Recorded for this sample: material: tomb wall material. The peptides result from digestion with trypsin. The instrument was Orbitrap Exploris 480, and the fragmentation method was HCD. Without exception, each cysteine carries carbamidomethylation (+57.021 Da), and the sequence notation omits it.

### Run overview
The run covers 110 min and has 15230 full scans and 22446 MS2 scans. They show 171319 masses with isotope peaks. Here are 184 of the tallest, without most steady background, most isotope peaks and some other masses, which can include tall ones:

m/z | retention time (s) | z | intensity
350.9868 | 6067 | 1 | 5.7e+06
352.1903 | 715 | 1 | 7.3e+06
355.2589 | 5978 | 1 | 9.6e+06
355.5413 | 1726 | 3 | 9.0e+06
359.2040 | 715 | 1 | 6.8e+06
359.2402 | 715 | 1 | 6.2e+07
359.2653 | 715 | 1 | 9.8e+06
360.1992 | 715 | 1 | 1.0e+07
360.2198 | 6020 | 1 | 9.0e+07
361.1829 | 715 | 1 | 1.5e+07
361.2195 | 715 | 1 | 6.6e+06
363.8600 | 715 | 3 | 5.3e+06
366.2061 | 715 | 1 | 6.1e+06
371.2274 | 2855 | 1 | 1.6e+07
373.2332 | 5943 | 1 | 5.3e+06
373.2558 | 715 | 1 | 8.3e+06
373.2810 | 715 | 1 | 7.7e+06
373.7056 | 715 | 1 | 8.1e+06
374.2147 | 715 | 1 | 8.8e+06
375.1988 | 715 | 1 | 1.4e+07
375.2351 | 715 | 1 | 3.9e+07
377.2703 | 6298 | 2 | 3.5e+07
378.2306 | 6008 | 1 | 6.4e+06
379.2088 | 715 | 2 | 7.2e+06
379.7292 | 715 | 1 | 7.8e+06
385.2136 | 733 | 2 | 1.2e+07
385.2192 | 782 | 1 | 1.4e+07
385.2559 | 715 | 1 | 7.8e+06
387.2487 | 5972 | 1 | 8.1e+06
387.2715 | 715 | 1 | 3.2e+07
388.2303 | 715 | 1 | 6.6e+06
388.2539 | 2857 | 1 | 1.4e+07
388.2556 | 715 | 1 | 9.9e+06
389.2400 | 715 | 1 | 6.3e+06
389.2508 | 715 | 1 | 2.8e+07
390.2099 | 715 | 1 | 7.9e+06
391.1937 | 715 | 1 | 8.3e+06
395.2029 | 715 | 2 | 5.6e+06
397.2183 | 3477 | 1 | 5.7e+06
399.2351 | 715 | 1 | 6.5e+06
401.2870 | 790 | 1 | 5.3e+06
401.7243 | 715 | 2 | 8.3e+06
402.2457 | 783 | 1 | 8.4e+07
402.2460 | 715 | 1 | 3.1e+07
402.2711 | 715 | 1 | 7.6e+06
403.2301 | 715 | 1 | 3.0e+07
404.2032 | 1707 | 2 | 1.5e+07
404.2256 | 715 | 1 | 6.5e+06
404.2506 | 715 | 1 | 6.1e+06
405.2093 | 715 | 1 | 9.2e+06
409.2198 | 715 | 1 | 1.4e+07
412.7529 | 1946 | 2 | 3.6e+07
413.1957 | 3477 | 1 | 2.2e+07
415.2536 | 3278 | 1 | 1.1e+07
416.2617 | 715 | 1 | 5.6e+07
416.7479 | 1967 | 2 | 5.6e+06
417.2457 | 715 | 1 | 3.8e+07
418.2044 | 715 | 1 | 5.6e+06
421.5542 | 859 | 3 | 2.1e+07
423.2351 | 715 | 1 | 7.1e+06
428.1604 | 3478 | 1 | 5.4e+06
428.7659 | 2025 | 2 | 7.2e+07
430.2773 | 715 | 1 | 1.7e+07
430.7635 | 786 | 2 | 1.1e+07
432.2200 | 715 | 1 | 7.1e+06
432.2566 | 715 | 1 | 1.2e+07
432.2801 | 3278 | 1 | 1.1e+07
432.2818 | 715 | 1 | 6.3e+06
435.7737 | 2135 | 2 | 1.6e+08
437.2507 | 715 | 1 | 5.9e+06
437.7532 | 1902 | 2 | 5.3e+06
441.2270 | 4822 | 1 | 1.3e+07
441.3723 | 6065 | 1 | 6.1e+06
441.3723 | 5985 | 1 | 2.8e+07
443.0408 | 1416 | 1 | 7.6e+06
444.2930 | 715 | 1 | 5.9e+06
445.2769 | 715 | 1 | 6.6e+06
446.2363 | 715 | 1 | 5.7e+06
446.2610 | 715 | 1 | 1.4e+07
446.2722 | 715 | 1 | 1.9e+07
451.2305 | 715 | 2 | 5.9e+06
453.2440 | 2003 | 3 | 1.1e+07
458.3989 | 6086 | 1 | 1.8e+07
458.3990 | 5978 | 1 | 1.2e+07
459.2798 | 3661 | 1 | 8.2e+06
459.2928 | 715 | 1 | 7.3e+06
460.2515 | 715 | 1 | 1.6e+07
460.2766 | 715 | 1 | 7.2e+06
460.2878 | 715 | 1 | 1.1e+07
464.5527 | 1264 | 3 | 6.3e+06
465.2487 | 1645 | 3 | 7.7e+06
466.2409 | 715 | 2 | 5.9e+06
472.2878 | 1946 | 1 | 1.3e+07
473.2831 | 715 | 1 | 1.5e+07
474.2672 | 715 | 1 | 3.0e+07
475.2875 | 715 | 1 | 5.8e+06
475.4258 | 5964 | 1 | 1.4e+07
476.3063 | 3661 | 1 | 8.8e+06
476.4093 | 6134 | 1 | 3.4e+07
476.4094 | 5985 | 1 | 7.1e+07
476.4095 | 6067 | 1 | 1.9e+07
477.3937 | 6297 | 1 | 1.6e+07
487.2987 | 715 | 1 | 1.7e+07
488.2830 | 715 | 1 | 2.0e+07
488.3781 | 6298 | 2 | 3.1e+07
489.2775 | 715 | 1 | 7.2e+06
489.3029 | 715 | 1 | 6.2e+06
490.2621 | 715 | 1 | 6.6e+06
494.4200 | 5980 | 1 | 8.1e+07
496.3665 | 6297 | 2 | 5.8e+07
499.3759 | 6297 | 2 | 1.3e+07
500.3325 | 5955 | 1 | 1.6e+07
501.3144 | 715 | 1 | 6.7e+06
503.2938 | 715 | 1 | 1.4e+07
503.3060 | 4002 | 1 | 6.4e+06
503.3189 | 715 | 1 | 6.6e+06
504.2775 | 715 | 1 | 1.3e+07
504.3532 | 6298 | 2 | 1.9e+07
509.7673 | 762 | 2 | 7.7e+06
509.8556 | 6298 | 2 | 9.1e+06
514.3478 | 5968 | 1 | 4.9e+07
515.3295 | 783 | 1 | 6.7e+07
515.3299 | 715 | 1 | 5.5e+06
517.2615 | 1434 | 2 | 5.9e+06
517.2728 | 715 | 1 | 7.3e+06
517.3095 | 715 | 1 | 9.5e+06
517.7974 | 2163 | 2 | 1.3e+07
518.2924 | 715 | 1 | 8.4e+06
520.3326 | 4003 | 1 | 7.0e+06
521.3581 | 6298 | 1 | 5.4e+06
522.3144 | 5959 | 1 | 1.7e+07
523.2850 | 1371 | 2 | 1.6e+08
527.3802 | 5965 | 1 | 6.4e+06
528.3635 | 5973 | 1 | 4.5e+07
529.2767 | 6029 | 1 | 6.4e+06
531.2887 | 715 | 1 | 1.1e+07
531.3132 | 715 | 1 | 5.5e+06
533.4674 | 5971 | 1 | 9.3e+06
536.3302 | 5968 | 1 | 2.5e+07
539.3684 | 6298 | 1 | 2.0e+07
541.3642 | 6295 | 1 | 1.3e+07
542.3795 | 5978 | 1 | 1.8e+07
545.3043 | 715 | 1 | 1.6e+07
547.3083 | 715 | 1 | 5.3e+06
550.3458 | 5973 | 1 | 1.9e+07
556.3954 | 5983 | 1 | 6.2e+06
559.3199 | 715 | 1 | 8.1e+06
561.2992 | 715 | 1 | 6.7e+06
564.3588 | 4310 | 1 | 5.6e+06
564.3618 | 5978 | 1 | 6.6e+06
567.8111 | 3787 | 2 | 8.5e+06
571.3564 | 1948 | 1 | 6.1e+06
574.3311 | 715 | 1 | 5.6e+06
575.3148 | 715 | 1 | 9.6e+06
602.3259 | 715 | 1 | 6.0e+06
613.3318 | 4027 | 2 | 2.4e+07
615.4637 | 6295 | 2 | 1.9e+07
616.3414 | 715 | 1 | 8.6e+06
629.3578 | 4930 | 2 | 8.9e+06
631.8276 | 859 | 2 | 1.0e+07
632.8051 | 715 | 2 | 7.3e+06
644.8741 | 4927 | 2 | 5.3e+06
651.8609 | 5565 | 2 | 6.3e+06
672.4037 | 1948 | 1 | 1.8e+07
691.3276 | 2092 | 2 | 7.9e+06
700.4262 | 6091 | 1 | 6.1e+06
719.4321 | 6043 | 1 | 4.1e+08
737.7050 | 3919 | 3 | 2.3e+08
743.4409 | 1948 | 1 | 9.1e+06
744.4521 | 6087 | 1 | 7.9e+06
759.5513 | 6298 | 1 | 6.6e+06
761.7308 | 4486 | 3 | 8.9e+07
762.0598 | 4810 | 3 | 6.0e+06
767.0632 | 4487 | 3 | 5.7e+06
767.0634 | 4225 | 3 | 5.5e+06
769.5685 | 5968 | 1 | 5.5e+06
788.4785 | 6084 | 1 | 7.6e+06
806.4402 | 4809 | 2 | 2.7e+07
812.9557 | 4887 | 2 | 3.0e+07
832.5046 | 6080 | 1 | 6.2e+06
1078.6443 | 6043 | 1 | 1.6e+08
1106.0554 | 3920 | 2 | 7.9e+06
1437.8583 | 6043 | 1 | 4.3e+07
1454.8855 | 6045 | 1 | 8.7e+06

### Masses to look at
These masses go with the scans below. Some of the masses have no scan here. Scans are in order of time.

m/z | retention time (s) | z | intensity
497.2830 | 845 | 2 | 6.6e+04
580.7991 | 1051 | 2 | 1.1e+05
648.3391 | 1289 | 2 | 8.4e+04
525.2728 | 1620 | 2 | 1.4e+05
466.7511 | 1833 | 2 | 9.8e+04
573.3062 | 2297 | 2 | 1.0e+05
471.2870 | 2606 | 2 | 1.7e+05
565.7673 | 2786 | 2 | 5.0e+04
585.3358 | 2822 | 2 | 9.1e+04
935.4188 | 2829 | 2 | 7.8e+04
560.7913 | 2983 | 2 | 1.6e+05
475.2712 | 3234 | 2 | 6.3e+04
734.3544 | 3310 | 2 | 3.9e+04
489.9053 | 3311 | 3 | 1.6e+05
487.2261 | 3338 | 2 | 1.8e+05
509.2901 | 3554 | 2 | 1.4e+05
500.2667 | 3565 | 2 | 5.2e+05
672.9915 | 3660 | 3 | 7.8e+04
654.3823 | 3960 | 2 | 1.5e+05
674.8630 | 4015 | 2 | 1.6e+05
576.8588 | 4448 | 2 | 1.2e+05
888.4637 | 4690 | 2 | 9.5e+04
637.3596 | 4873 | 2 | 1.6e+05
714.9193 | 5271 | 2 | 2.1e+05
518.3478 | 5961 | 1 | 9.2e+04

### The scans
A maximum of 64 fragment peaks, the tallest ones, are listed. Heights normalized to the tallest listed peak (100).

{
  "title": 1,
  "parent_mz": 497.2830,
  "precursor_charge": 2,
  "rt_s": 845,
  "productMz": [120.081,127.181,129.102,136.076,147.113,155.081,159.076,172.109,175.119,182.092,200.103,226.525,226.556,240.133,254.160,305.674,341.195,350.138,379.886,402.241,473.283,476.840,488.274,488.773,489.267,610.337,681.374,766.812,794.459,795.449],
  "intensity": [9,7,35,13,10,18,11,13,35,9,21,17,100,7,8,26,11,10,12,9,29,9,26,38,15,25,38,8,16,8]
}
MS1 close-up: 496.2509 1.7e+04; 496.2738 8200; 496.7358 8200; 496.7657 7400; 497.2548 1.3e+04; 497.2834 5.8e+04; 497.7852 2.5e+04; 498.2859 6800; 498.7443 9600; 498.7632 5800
Ions assigned:
175.119,y1
402.241,y4
473.283,y5
610.337,y6
305.674,y6++
681.374,y7
341.195,y7++
794.459,y8
200.103,b2
182.092,b2-H2O
172.109,a2
488.274,p-H2O++
488.773,p-NH3++
Peptide candidates:
1) QALAHAGVAR, probability 99%

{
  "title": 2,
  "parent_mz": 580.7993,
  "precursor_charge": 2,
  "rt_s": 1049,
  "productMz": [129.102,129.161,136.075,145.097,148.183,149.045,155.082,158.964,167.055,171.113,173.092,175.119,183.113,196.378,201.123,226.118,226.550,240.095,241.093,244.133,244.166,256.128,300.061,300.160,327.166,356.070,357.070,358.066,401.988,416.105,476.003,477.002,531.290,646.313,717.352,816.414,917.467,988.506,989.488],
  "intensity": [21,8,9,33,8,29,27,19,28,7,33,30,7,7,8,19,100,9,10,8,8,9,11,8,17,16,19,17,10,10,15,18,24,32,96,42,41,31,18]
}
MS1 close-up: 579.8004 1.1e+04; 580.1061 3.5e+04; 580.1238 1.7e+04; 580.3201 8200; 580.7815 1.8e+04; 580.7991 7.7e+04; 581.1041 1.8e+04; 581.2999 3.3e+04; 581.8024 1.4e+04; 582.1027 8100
Ions assigned:
175.119,y1
531.290,y4
646.313,y5
717.352,y6
816.414,y7
917.467,y8
988.506,y9
173.092,b2
155.082,b2-H2O
226.118,b3-H2O
327.166,b4-H2O
145.097,a2
171.113,internal VA
183.113,internal TV-H2O
201.123,internal TV
Peptide candidates:
1) ATATVADEQVR, probability 99%

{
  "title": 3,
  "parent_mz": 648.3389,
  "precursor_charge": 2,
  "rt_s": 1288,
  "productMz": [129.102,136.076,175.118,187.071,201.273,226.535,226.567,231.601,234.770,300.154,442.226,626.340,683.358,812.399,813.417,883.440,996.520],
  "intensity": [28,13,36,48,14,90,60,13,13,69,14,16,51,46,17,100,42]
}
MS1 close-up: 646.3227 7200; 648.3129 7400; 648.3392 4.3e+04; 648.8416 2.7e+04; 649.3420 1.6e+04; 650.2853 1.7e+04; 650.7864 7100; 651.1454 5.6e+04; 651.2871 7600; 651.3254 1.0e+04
Ions assigned:
175.118,y1
626.340,y6
683.358,y7
812.399,y8
883.440,y9
442.226,y9++
996.520,y10
187.071,b2
300.154,b3
Peptide candidates:
1) DALIAEGHATAAR, probability 99%

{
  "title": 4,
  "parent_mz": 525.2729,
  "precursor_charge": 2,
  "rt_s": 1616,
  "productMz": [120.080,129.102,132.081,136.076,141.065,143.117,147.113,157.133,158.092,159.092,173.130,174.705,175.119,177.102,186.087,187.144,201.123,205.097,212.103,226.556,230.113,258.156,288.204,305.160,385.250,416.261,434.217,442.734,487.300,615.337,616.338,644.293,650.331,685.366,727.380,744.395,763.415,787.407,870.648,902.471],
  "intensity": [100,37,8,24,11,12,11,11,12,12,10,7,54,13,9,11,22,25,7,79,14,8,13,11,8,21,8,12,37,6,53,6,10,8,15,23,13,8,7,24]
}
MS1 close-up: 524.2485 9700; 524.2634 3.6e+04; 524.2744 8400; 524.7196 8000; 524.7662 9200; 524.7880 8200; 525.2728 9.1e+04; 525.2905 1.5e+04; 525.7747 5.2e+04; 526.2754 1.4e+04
Ions assigned:
175.119,y1
288.204,y2
416.261,y4
487.300,y5
616.338,y6
744.395,y7
902.471,y9
205.097,b2
158.092,y1-NH3
727.380,y7-NH3
442.734,y9-H2O++
177.102,a2
212.103,internal TQ-H2O
230.113,internal TQ
120.080,immonium F
Peptide candidates:
1) FGTQEAGALR, probability 99%

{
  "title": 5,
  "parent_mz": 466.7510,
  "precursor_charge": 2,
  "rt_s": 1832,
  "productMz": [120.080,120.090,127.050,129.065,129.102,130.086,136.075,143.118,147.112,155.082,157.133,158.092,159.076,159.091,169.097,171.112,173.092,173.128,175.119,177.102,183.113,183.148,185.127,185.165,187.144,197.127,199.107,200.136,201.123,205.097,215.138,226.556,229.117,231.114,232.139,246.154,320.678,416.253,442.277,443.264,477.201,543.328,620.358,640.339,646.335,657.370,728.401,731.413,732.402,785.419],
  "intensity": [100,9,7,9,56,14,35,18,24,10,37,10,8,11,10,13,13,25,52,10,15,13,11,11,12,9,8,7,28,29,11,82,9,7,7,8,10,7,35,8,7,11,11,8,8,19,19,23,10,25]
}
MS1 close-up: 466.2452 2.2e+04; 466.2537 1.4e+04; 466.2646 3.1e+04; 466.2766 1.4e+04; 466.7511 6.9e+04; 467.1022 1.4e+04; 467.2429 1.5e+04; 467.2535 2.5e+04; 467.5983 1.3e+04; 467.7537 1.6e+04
Ions assigned:
175.119,y1
232.139,y2
442.277,y4
543.328,y5
657.370,y6
728.401,y7
785.419,y8
205.097,b2
158.092,y1-NH3
640.339,y6-NH3
320.678,y6-NH3++
177.102,a2
120.080,immonium F
Peptide candidates:
1) FGANTPLGR, probability 99%

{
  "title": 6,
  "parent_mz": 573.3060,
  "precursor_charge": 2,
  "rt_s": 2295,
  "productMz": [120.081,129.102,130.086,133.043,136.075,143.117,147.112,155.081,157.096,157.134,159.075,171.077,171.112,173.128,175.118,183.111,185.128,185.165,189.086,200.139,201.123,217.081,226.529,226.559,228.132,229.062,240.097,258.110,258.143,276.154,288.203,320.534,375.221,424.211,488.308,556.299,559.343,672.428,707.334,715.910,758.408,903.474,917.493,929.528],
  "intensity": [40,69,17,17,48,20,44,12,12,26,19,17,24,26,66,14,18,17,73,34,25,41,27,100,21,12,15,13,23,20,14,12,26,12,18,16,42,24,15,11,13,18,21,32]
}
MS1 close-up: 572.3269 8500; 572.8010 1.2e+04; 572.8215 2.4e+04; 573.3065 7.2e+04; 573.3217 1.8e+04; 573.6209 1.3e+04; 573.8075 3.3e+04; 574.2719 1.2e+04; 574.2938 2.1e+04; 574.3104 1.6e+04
Ions assigned:
147.112,y1
276.154,y2
375.221,y3
488.308,y4
559.343,y5
672.428,y6
929.528,y8
217.081,b2
129.102,y1-H2O
130.086,y1-NH3
258.143,y2-H2O
189.086,a2
Peptide candidates:
1) SEEQLALVEK, probability 99%

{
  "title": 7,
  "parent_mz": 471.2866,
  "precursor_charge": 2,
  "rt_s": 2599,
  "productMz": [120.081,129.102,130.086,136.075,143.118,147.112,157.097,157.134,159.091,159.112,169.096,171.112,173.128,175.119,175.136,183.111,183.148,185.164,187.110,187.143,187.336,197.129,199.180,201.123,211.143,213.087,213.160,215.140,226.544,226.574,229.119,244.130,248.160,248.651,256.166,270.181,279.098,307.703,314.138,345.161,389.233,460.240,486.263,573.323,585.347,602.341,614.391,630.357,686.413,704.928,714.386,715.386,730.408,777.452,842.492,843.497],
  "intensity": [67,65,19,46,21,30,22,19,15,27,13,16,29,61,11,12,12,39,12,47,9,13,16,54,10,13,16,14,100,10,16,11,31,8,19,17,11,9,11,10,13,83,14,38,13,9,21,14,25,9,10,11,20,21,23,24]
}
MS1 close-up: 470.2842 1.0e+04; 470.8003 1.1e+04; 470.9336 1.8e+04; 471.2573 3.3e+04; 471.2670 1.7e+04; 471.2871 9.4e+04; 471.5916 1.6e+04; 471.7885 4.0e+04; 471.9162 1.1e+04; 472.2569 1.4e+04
Ions assigned:
147.112,y1
248.160,y2
460.240,y4
573.323,y5
686.413,y6
842.492,y8
157.097,b2
256.166,b3
130.086,y1-NH3
777.452,b8-H2O
129.102,a2
270.181,internal GVI
843.497,y8 isotope
Peptide candidates:
1) VGVILPDTK, probability 99%

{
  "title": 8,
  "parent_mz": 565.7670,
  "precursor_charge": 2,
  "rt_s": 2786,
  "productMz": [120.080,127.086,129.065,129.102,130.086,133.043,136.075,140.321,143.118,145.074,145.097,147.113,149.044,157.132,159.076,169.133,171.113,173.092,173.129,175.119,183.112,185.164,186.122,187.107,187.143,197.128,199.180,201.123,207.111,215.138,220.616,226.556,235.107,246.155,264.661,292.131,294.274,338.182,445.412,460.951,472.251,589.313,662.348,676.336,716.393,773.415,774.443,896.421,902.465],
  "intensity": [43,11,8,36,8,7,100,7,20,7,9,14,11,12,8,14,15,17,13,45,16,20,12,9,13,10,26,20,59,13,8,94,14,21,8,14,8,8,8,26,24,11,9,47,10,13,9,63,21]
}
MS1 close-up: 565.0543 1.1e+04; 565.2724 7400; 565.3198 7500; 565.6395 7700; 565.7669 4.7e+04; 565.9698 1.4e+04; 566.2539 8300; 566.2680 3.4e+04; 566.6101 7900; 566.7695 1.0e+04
Ions assigned:
175.119,y1
246.155,y2
472.251,y4
676.336,y6
896.421,y8
235.107,b2
292.131,b3
207.111,a2
120.080,immonium F
136.075,immonium Y
Peptide candidates:
1) AYGYGFPEAR, probability 99%

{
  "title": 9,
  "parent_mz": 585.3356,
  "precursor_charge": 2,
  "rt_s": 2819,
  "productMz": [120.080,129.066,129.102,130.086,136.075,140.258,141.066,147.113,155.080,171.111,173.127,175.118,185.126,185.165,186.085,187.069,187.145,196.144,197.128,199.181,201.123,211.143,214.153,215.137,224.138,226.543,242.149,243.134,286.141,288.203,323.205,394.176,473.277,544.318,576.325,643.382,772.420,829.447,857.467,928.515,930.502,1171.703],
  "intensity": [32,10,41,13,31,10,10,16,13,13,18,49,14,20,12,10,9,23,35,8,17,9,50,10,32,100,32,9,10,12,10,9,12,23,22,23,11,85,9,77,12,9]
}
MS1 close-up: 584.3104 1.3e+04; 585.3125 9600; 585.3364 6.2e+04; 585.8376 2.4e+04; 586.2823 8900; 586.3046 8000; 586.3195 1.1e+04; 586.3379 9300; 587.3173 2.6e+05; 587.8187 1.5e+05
Ions assigned:
175.118,y1
288.203,y2
473.277,y4
544.318,y5
643.382,y6
772.420,y7
829.447,y8
928.515,y9
242.149,b2
224.138,b2-H2O
323.205,b3-H2O
214.153,a2
576.325,p-H2O++
171.111,internal VA
186.085,internal AN
187.069,internal GE
Peptide candidates:
1) QLVGEVAANIR, probability 99%

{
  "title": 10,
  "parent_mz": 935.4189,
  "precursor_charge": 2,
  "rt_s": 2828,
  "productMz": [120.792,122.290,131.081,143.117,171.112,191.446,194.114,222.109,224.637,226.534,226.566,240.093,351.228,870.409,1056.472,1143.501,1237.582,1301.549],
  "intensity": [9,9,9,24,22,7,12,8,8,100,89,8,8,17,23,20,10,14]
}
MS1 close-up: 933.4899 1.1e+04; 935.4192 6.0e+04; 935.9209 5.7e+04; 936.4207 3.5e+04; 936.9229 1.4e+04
Ions assigned: none
Peptide candidates: not identified

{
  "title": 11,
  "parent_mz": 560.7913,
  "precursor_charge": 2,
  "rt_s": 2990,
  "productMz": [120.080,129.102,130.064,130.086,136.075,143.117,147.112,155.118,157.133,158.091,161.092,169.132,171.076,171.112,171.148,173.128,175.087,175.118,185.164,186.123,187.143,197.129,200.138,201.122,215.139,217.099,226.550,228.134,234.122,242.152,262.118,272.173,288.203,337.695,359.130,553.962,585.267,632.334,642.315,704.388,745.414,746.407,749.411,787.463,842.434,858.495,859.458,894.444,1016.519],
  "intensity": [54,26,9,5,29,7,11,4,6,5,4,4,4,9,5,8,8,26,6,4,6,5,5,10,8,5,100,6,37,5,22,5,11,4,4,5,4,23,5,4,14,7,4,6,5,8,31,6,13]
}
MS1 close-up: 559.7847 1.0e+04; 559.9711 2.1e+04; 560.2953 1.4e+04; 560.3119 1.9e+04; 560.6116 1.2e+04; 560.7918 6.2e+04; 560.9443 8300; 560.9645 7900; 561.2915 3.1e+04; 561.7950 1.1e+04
Ions assigned:
175.118,y1
288.203,y2
632.334,y5
745.414,y6
859.458,y7
262.118,b2
158.091,y1-NH3
842.434,y7-NH3
359.130,b3-NH3
234.122,a2
120.080,immonium F
Peptide candidates:
1) NFNINTELR, probability 98%

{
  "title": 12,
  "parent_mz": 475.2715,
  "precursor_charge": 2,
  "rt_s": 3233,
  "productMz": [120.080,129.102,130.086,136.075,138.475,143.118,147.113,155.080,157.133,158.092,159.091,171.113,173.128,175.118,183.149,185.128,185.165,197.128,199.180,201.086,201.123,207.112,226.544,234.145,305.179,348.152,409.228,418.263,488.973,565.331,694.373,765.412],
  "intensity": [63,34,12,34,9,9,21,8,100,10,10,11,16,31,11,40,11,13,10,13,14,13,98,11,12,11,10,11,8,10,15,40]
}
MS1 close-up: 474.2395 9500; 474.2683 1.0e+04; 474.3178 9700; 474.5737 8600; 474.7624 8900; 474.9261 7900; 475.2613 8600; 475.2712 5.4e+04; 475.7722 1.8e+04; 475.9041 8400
Ions assigned:
147.113,y1
234.145,y2
305.179,y3
418.263,y4
565.331,y5
694.373,y6
765.412,y7
185.128,b2
129.102,y1-H2O
130.086,y1-NH3
201.123,y4-NH3++
157.133,a2
201.086,internal AE
348.152,internal AEF
120.080,immonium F
Peptide candidates:
1) ALAEFLASK, probability 99%

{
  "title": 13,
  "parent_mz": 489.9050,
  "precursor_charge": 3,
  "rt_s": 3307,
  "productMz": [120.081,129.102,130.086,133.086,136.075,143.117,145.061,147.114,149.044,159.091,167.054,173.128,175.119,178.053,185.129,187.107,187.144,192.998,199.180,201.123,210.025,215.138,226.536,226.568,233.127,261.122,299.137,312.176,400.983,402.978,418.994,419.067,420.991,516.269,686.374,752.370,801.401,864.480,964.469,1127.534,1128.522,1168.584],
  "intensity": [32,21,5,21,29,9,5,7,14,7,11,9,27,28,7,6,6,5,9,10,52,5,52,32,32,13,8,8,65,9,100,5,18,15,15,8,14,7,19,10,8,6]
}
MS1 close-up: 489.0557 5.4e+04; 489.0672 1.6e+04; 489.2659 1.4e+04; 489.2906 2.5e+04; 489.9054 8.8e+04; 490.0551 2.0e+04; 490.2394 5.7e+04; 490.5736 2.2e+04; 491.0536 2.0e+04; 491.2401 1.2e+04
Ions assigned:
175.119,y1
312.176,y2
516.269,y4
686.374,y6
801.401,y7
964.469,y8
1127.534,y9
145.061,b2
120.081,immonium F
136.075,immonium Y
Peptide candidates:
1) SGVPYYDGLGFHR, probability 99%

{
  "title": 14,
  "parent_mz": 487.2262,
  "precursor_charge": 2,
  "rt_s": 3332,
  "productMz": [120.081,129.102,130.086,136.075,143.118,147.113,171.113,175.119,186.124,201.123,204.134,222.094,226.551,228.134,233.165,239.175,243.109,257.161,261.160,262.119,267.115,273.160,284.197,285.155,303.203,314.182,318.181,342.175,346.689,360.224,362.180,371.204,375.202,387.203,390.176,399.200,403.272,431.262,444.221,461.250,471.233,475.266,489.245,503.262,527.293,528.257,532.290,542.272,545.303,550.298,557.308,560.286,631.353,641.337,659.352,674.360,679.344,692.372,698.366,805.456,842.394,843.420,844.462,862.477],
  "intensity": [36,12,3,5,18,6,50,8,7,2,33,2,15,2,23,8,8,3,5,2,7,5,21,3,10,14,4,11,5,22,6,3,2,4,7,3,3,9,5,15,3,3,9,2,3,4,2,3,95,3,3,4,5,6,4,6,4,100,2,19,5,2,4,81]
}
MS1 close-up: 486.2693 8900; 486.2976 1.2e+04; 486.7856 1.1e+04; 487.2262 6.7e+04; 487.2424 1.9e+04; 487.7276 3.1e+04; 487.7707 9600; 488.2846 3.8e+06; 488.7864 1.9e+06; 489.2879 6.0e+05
Ions assigned:
147.113,y1
204.134,y2
261.160,y3
318.181,y4
375.202,y5
489.245,y7
243.109,b4
129.102,y1-H2O
130.086,y1-NH3
186.124,y2-H2O
842.394,y12-NH3
Peptide candidates:
1) GGAGQGGGGGGGGK, probability 90%

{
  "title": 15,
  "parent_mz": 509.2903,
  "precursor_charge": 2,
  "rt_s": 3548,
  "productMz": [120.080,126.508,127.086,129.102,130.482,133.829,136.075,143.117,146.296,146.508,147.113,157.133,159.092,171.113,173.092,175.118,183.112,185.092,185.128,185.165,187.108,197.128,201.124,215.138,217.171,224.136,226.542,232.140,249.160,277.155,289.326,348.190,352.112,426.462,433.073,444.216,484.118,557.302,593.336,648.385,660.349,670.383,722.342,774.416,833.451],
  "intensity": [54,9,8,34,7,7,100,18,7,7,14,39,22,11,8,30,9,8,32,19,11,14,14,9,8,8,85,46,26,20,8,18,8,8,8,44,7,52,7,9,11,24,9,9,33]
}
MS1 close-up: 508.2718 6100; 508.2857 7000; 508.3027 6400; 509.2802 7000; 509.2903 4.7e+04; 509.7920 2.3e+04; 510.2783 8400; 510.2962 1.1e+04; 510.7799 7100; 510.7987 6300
Ions assigned:
175.118,y1
232.140,y2
444.216,y4
557.302,y5
670.383,y6
833.451,y7
185.128,b2
348.190,b3
157.133,a2
249.160,internal LY-CO
277.155,internal LY
136.075,immonium Y
Peptide candidates:
1) ALYILPDGR, probability 99%

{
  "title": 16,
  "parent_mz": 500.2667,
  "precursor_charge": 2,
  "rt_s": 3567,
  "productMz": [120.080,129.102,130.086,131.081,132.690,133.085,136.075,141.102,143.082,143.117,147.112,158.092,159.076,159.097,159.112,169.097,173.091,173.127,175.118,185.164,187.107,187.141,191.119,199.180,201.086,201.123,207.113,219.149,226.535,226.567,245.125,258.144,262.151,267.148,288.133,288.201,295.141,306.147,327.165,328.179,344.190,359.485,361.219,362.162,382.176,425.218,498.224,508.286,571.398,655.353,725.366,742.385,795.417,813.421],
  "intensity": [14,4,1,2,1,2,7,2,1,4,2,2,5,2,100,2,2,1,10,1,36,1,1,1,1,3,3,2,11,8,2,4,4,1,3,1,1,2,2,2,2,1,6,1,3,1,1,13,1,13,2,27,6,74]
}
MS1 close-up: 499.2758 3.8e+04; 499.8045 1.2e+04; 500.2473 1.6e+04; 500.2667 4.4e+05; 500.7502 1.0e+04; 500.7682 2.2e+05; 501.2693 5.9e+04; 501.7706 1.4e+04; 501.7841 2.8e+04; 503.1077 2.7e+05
Ions assigned:
175.118,y1
262.151,y2
361.219,y3
508.286,y4
655.353,y5
328.179,y5++
742.385,y6
813.421,y7
187.107,b2
258.144,b3
158.092,y1-NH3
245.125,y2-NH3
344.190,y3-NH3
795.417,y7-H2O
169.097,b2-H2O
327.165,b4-H2O
159.112,a2
131.081,internal AS-CO
159.076,internal AS
267.148,internal FF-CO
295.141,internal FF
382.176,internal SFF
120.080,immonium F
Peptide candidates:
1) SVASFFVSR, probability 99%

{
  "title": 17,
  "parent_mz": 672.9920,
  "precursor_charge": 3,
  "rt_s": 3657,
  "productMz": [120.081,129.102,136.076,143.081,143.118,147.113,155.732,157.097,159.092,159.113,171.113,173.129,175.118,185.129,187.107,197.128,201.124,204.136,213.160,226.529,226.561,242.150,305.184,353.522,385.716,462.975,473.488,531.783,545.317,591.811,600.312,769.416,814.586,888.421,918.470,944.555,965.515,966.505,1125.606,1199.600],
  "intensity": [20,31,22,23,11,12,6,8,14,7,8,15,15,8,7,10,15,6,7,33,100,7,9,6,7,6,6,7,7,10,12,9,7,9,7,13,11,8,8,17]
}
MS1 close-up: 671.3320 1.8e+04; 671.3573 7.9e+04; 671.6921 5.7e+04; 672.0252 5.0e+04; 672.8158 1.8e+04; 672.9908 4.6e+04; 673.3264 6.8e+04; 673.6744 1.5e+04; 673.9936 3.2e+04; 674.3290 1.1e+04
Ions assigned:
147.113,y1
204.136,y2
305.184,y3
965.515,y9
1199.600,y11
600.312,y11++
888.421,y16++
143.081,b2
242.150,b3
129.102,y1-H2O
187.107,y2-NH3
120.081,immonium F
159.092,immonium W
Peptide candidates:
1) AAVDSGWMPHTFQVGQTGK, probability 90%

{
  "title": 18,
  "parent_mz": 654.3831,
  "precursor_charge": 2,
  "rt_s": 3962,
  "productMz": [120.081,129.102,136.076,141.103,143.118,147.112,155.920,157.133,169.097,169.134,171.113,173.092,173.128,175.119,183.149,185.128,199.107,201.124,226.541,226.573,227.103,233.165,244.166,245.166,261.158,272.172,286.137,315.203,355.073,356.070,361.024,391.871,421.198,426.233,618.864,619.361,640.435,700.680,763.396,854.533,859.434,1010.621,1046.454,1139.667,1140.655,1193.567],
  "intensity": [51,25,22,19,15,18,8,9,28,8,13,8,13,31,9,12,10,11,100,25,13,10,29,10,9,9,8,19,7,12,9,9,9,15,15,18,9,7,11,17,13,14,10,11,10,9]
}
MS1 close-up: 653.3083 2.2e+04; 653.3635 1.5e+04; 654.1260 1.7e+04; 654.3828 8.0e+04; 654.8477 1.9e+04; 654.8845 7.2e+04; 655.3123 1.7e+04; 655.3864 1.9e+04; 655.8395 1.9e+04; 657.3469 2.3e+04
Ions assigned:
147.112,y1
244.166,y2
315.203,y3
640.435,y6
854.533,y8
1010.621,y10
1139.667,y11
618.864,y12++
169.097,b2
129.102,y1-H2O
763.396,b8-H2O
141.103,a2
619.361,y12++ isotope
Peptide candidates:
1) APEGVDVILVAPK, probability 99%

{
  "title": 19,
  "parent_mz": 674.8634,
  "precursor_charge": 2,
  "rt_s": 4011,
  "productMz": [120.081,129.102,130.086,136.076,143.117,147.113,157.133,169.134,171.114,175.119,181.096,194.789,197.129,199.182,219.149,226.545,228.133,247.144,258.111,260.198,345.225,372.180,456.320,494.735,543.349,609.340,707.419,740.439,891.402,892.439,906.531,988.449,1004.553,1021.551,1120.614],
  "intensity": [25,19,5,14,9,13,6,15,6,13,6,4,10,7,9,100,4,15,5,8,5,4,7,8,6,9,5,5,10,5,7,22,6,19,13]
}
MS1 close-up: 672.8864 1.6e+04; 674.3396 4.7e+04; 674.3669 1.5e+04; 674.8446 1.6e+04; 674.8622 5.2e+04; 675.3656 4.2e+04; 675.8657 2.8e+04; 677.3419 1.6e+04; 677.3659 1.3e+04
Ions assigned:
147.113,y1
260.198,y2
456.320,y4
543.349,y5
906.531,y8
1021.551,y9
1120.614,y10
609.340,y11++
129.102,y1-H2O
130.086,y1-NH3
136.076,immonium Y
Peptide candidates:
1) MPVDSIYSPVLK, probability 99%

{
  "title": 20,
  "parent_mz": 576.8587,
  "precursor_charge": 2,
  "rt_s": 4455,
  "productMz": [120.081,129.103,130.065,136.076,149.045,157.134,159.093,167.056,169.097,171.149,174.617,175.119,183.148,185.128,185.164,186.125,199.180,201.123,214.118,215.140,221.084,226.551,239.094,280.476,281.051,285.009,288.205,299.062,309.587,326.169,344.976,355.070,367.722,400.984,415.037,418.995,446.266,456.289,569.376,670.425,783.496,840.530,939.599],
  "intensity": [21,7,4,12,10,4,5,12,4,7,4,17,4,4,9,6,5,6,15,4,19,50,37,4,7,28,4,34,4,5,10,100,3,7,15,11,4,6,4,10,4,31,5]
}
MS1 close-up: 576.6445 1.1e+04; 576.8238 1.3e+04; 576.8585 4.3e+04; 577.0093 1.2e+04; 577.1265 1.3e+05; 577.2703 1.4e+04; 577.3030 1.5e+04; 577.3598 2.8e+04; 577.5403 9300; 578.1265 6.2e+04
Ions assigned:
175.119,y1
456.289,y4
569.376,y5
670.425,y6
840.530,y8
939.599,y9
214.118,b3
186.125,a3
Peptide candidates:
1) GGVVGLTLPLAR, probability 99%

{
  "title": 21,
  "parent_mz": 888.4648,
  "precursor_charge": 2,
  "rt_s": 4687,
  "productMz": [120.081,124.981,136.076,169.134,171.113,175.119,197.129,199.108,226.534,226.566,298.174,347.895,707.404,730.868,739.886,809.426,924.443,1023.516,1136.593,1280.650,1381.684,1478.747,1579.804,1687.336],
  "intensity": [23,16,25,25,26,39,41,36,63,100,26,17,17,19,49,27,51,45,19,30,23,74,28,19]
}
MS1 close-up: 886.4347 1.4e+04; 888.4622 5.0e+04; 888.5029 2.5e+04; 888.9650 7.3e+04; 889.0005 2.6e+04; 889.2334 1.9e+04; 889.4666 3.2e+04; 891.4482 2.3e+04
Ions assigned:
175.119,y1
809.426,y7
924.443,y8
1023.516,y9
1136.593,y10
1280.650,y12
1381.684,y13
1478.747,y14
739.886,y14++
1579.804,y15
197.129,b2
298.174,b3
730.868,y14-H2O++
169.134,a2
171.113,internal PT-CO
199.108,internal PT
120.081,immonium F
Peptide candidates:
1) VPTPTGSIVDLSFEASR, probability 99%

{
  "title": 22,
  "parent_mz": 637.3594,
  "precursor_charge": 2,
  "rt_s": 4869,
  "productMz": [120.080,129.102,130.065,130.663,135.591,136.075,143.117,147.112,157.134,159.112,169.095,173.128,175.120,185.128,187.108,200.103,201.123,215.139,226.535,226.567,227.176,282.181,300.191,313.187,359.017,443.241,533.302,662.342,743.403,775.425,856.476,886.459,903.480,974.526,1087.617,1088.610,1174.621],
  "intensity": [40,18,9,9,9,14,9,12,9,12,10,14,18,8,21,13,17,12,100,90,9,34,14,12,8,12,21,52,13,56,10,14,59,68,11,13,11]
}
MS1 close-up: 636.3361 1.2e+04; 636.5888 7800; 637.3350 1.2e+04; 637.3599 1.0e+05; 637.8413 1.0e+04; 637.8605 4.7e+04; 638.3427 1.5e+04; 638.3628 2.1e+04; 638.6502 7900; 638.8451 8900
Ions assigned:
175.120,y1
533.302,y5
662.342,y6
775.425,y7
903.480,y8
974.526,y9
1087.617,y10
1174.621,y11
187.108,b2
300.191,b3
886.459,y8-NH3
443.241,y8-H2O++
169.095,b2-H2O
282.181,b3-H2O
159.112,a2
157.134,internal LA-CO
173.128,internal SL-CO
185.128,internal LA
200.103,internal AQ
201.123,internal SL
313.187,internal LAQ
Peptide candidates:
1) VSLAQLESALSR, probability 99%

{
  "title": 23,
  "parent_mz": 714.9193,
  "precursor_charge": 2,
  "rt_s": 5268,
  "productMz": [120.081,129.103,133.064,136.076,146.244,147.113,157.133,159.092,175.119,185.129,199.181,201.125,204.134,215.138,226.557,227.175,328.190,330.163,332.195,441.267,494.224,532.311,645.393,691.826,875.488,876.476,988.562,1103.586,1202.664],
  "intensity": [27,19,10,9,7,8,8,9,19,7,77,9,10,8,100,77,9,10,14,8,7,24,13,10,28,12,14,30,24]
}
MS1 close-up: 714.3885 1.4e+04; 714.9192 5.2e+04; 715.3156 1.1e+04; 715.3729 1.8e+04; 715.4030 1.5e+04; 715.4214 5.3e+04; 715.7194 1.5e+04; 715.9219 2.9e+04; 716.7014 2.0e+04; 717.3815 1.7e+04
Ions assigned:
147.113,y1
204.134,y2
332.195,y3
532.311,y5
645.393,y6
875.488,y8
988.562,y9
1103.586,y10
1202.664,y11
227.175,b2
441.267,b4
129.103,y1-H2O
199.181,a2
201.125,internal LS
215.138,internal LT
330.163,internal DLT
Peptide candidates:
1) LLVDLTELSLQGK, probability 99%

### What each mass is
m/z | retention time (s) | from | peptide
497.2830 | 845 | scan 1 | QALAHAGVAR
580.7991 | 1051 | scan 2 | ATATVADEQVR
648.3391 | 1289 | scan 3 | DALIAEGHATAAR
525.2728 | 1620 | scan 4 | FGTQEAGALR
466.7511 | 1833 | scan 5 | FGANTPLGR
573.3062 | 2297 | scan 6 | SEEQLALVEK
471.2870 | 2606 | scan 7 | VGVILPDTK
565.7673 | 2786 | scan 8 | AYGYGFPEAR
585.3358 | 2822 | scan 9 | QLVGEVAANIR
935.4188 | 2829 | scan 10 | no label
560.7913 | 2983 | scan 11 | NFNINTELR
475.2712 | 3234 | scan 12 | ALAEFLASK
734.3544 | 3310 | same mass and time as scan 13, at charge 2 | SGVPYYDGLGFHR
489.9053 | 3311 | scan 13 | SGVPYYDGLGFHR
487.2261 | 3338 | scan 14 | GGAGQGGGGGGGGK
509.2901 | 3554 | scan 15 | ALYILPDGR
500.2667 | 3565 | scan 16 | SVASFFVSR
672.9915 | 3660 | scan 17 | AAVDSGWMPHTFQVGQTGK
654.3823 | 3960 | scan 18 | APEGVDVILVAPK
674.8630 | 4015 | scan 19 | MPVDSIYSPVLK
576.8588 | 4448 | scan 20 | GGVVGLTLPLAR
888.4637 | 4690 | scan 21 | VPTPTGSIVDLSFEASR
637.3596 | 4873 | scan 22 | VSLAQLESALSR
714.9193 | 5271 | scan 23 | LLVDLTELSLQGK
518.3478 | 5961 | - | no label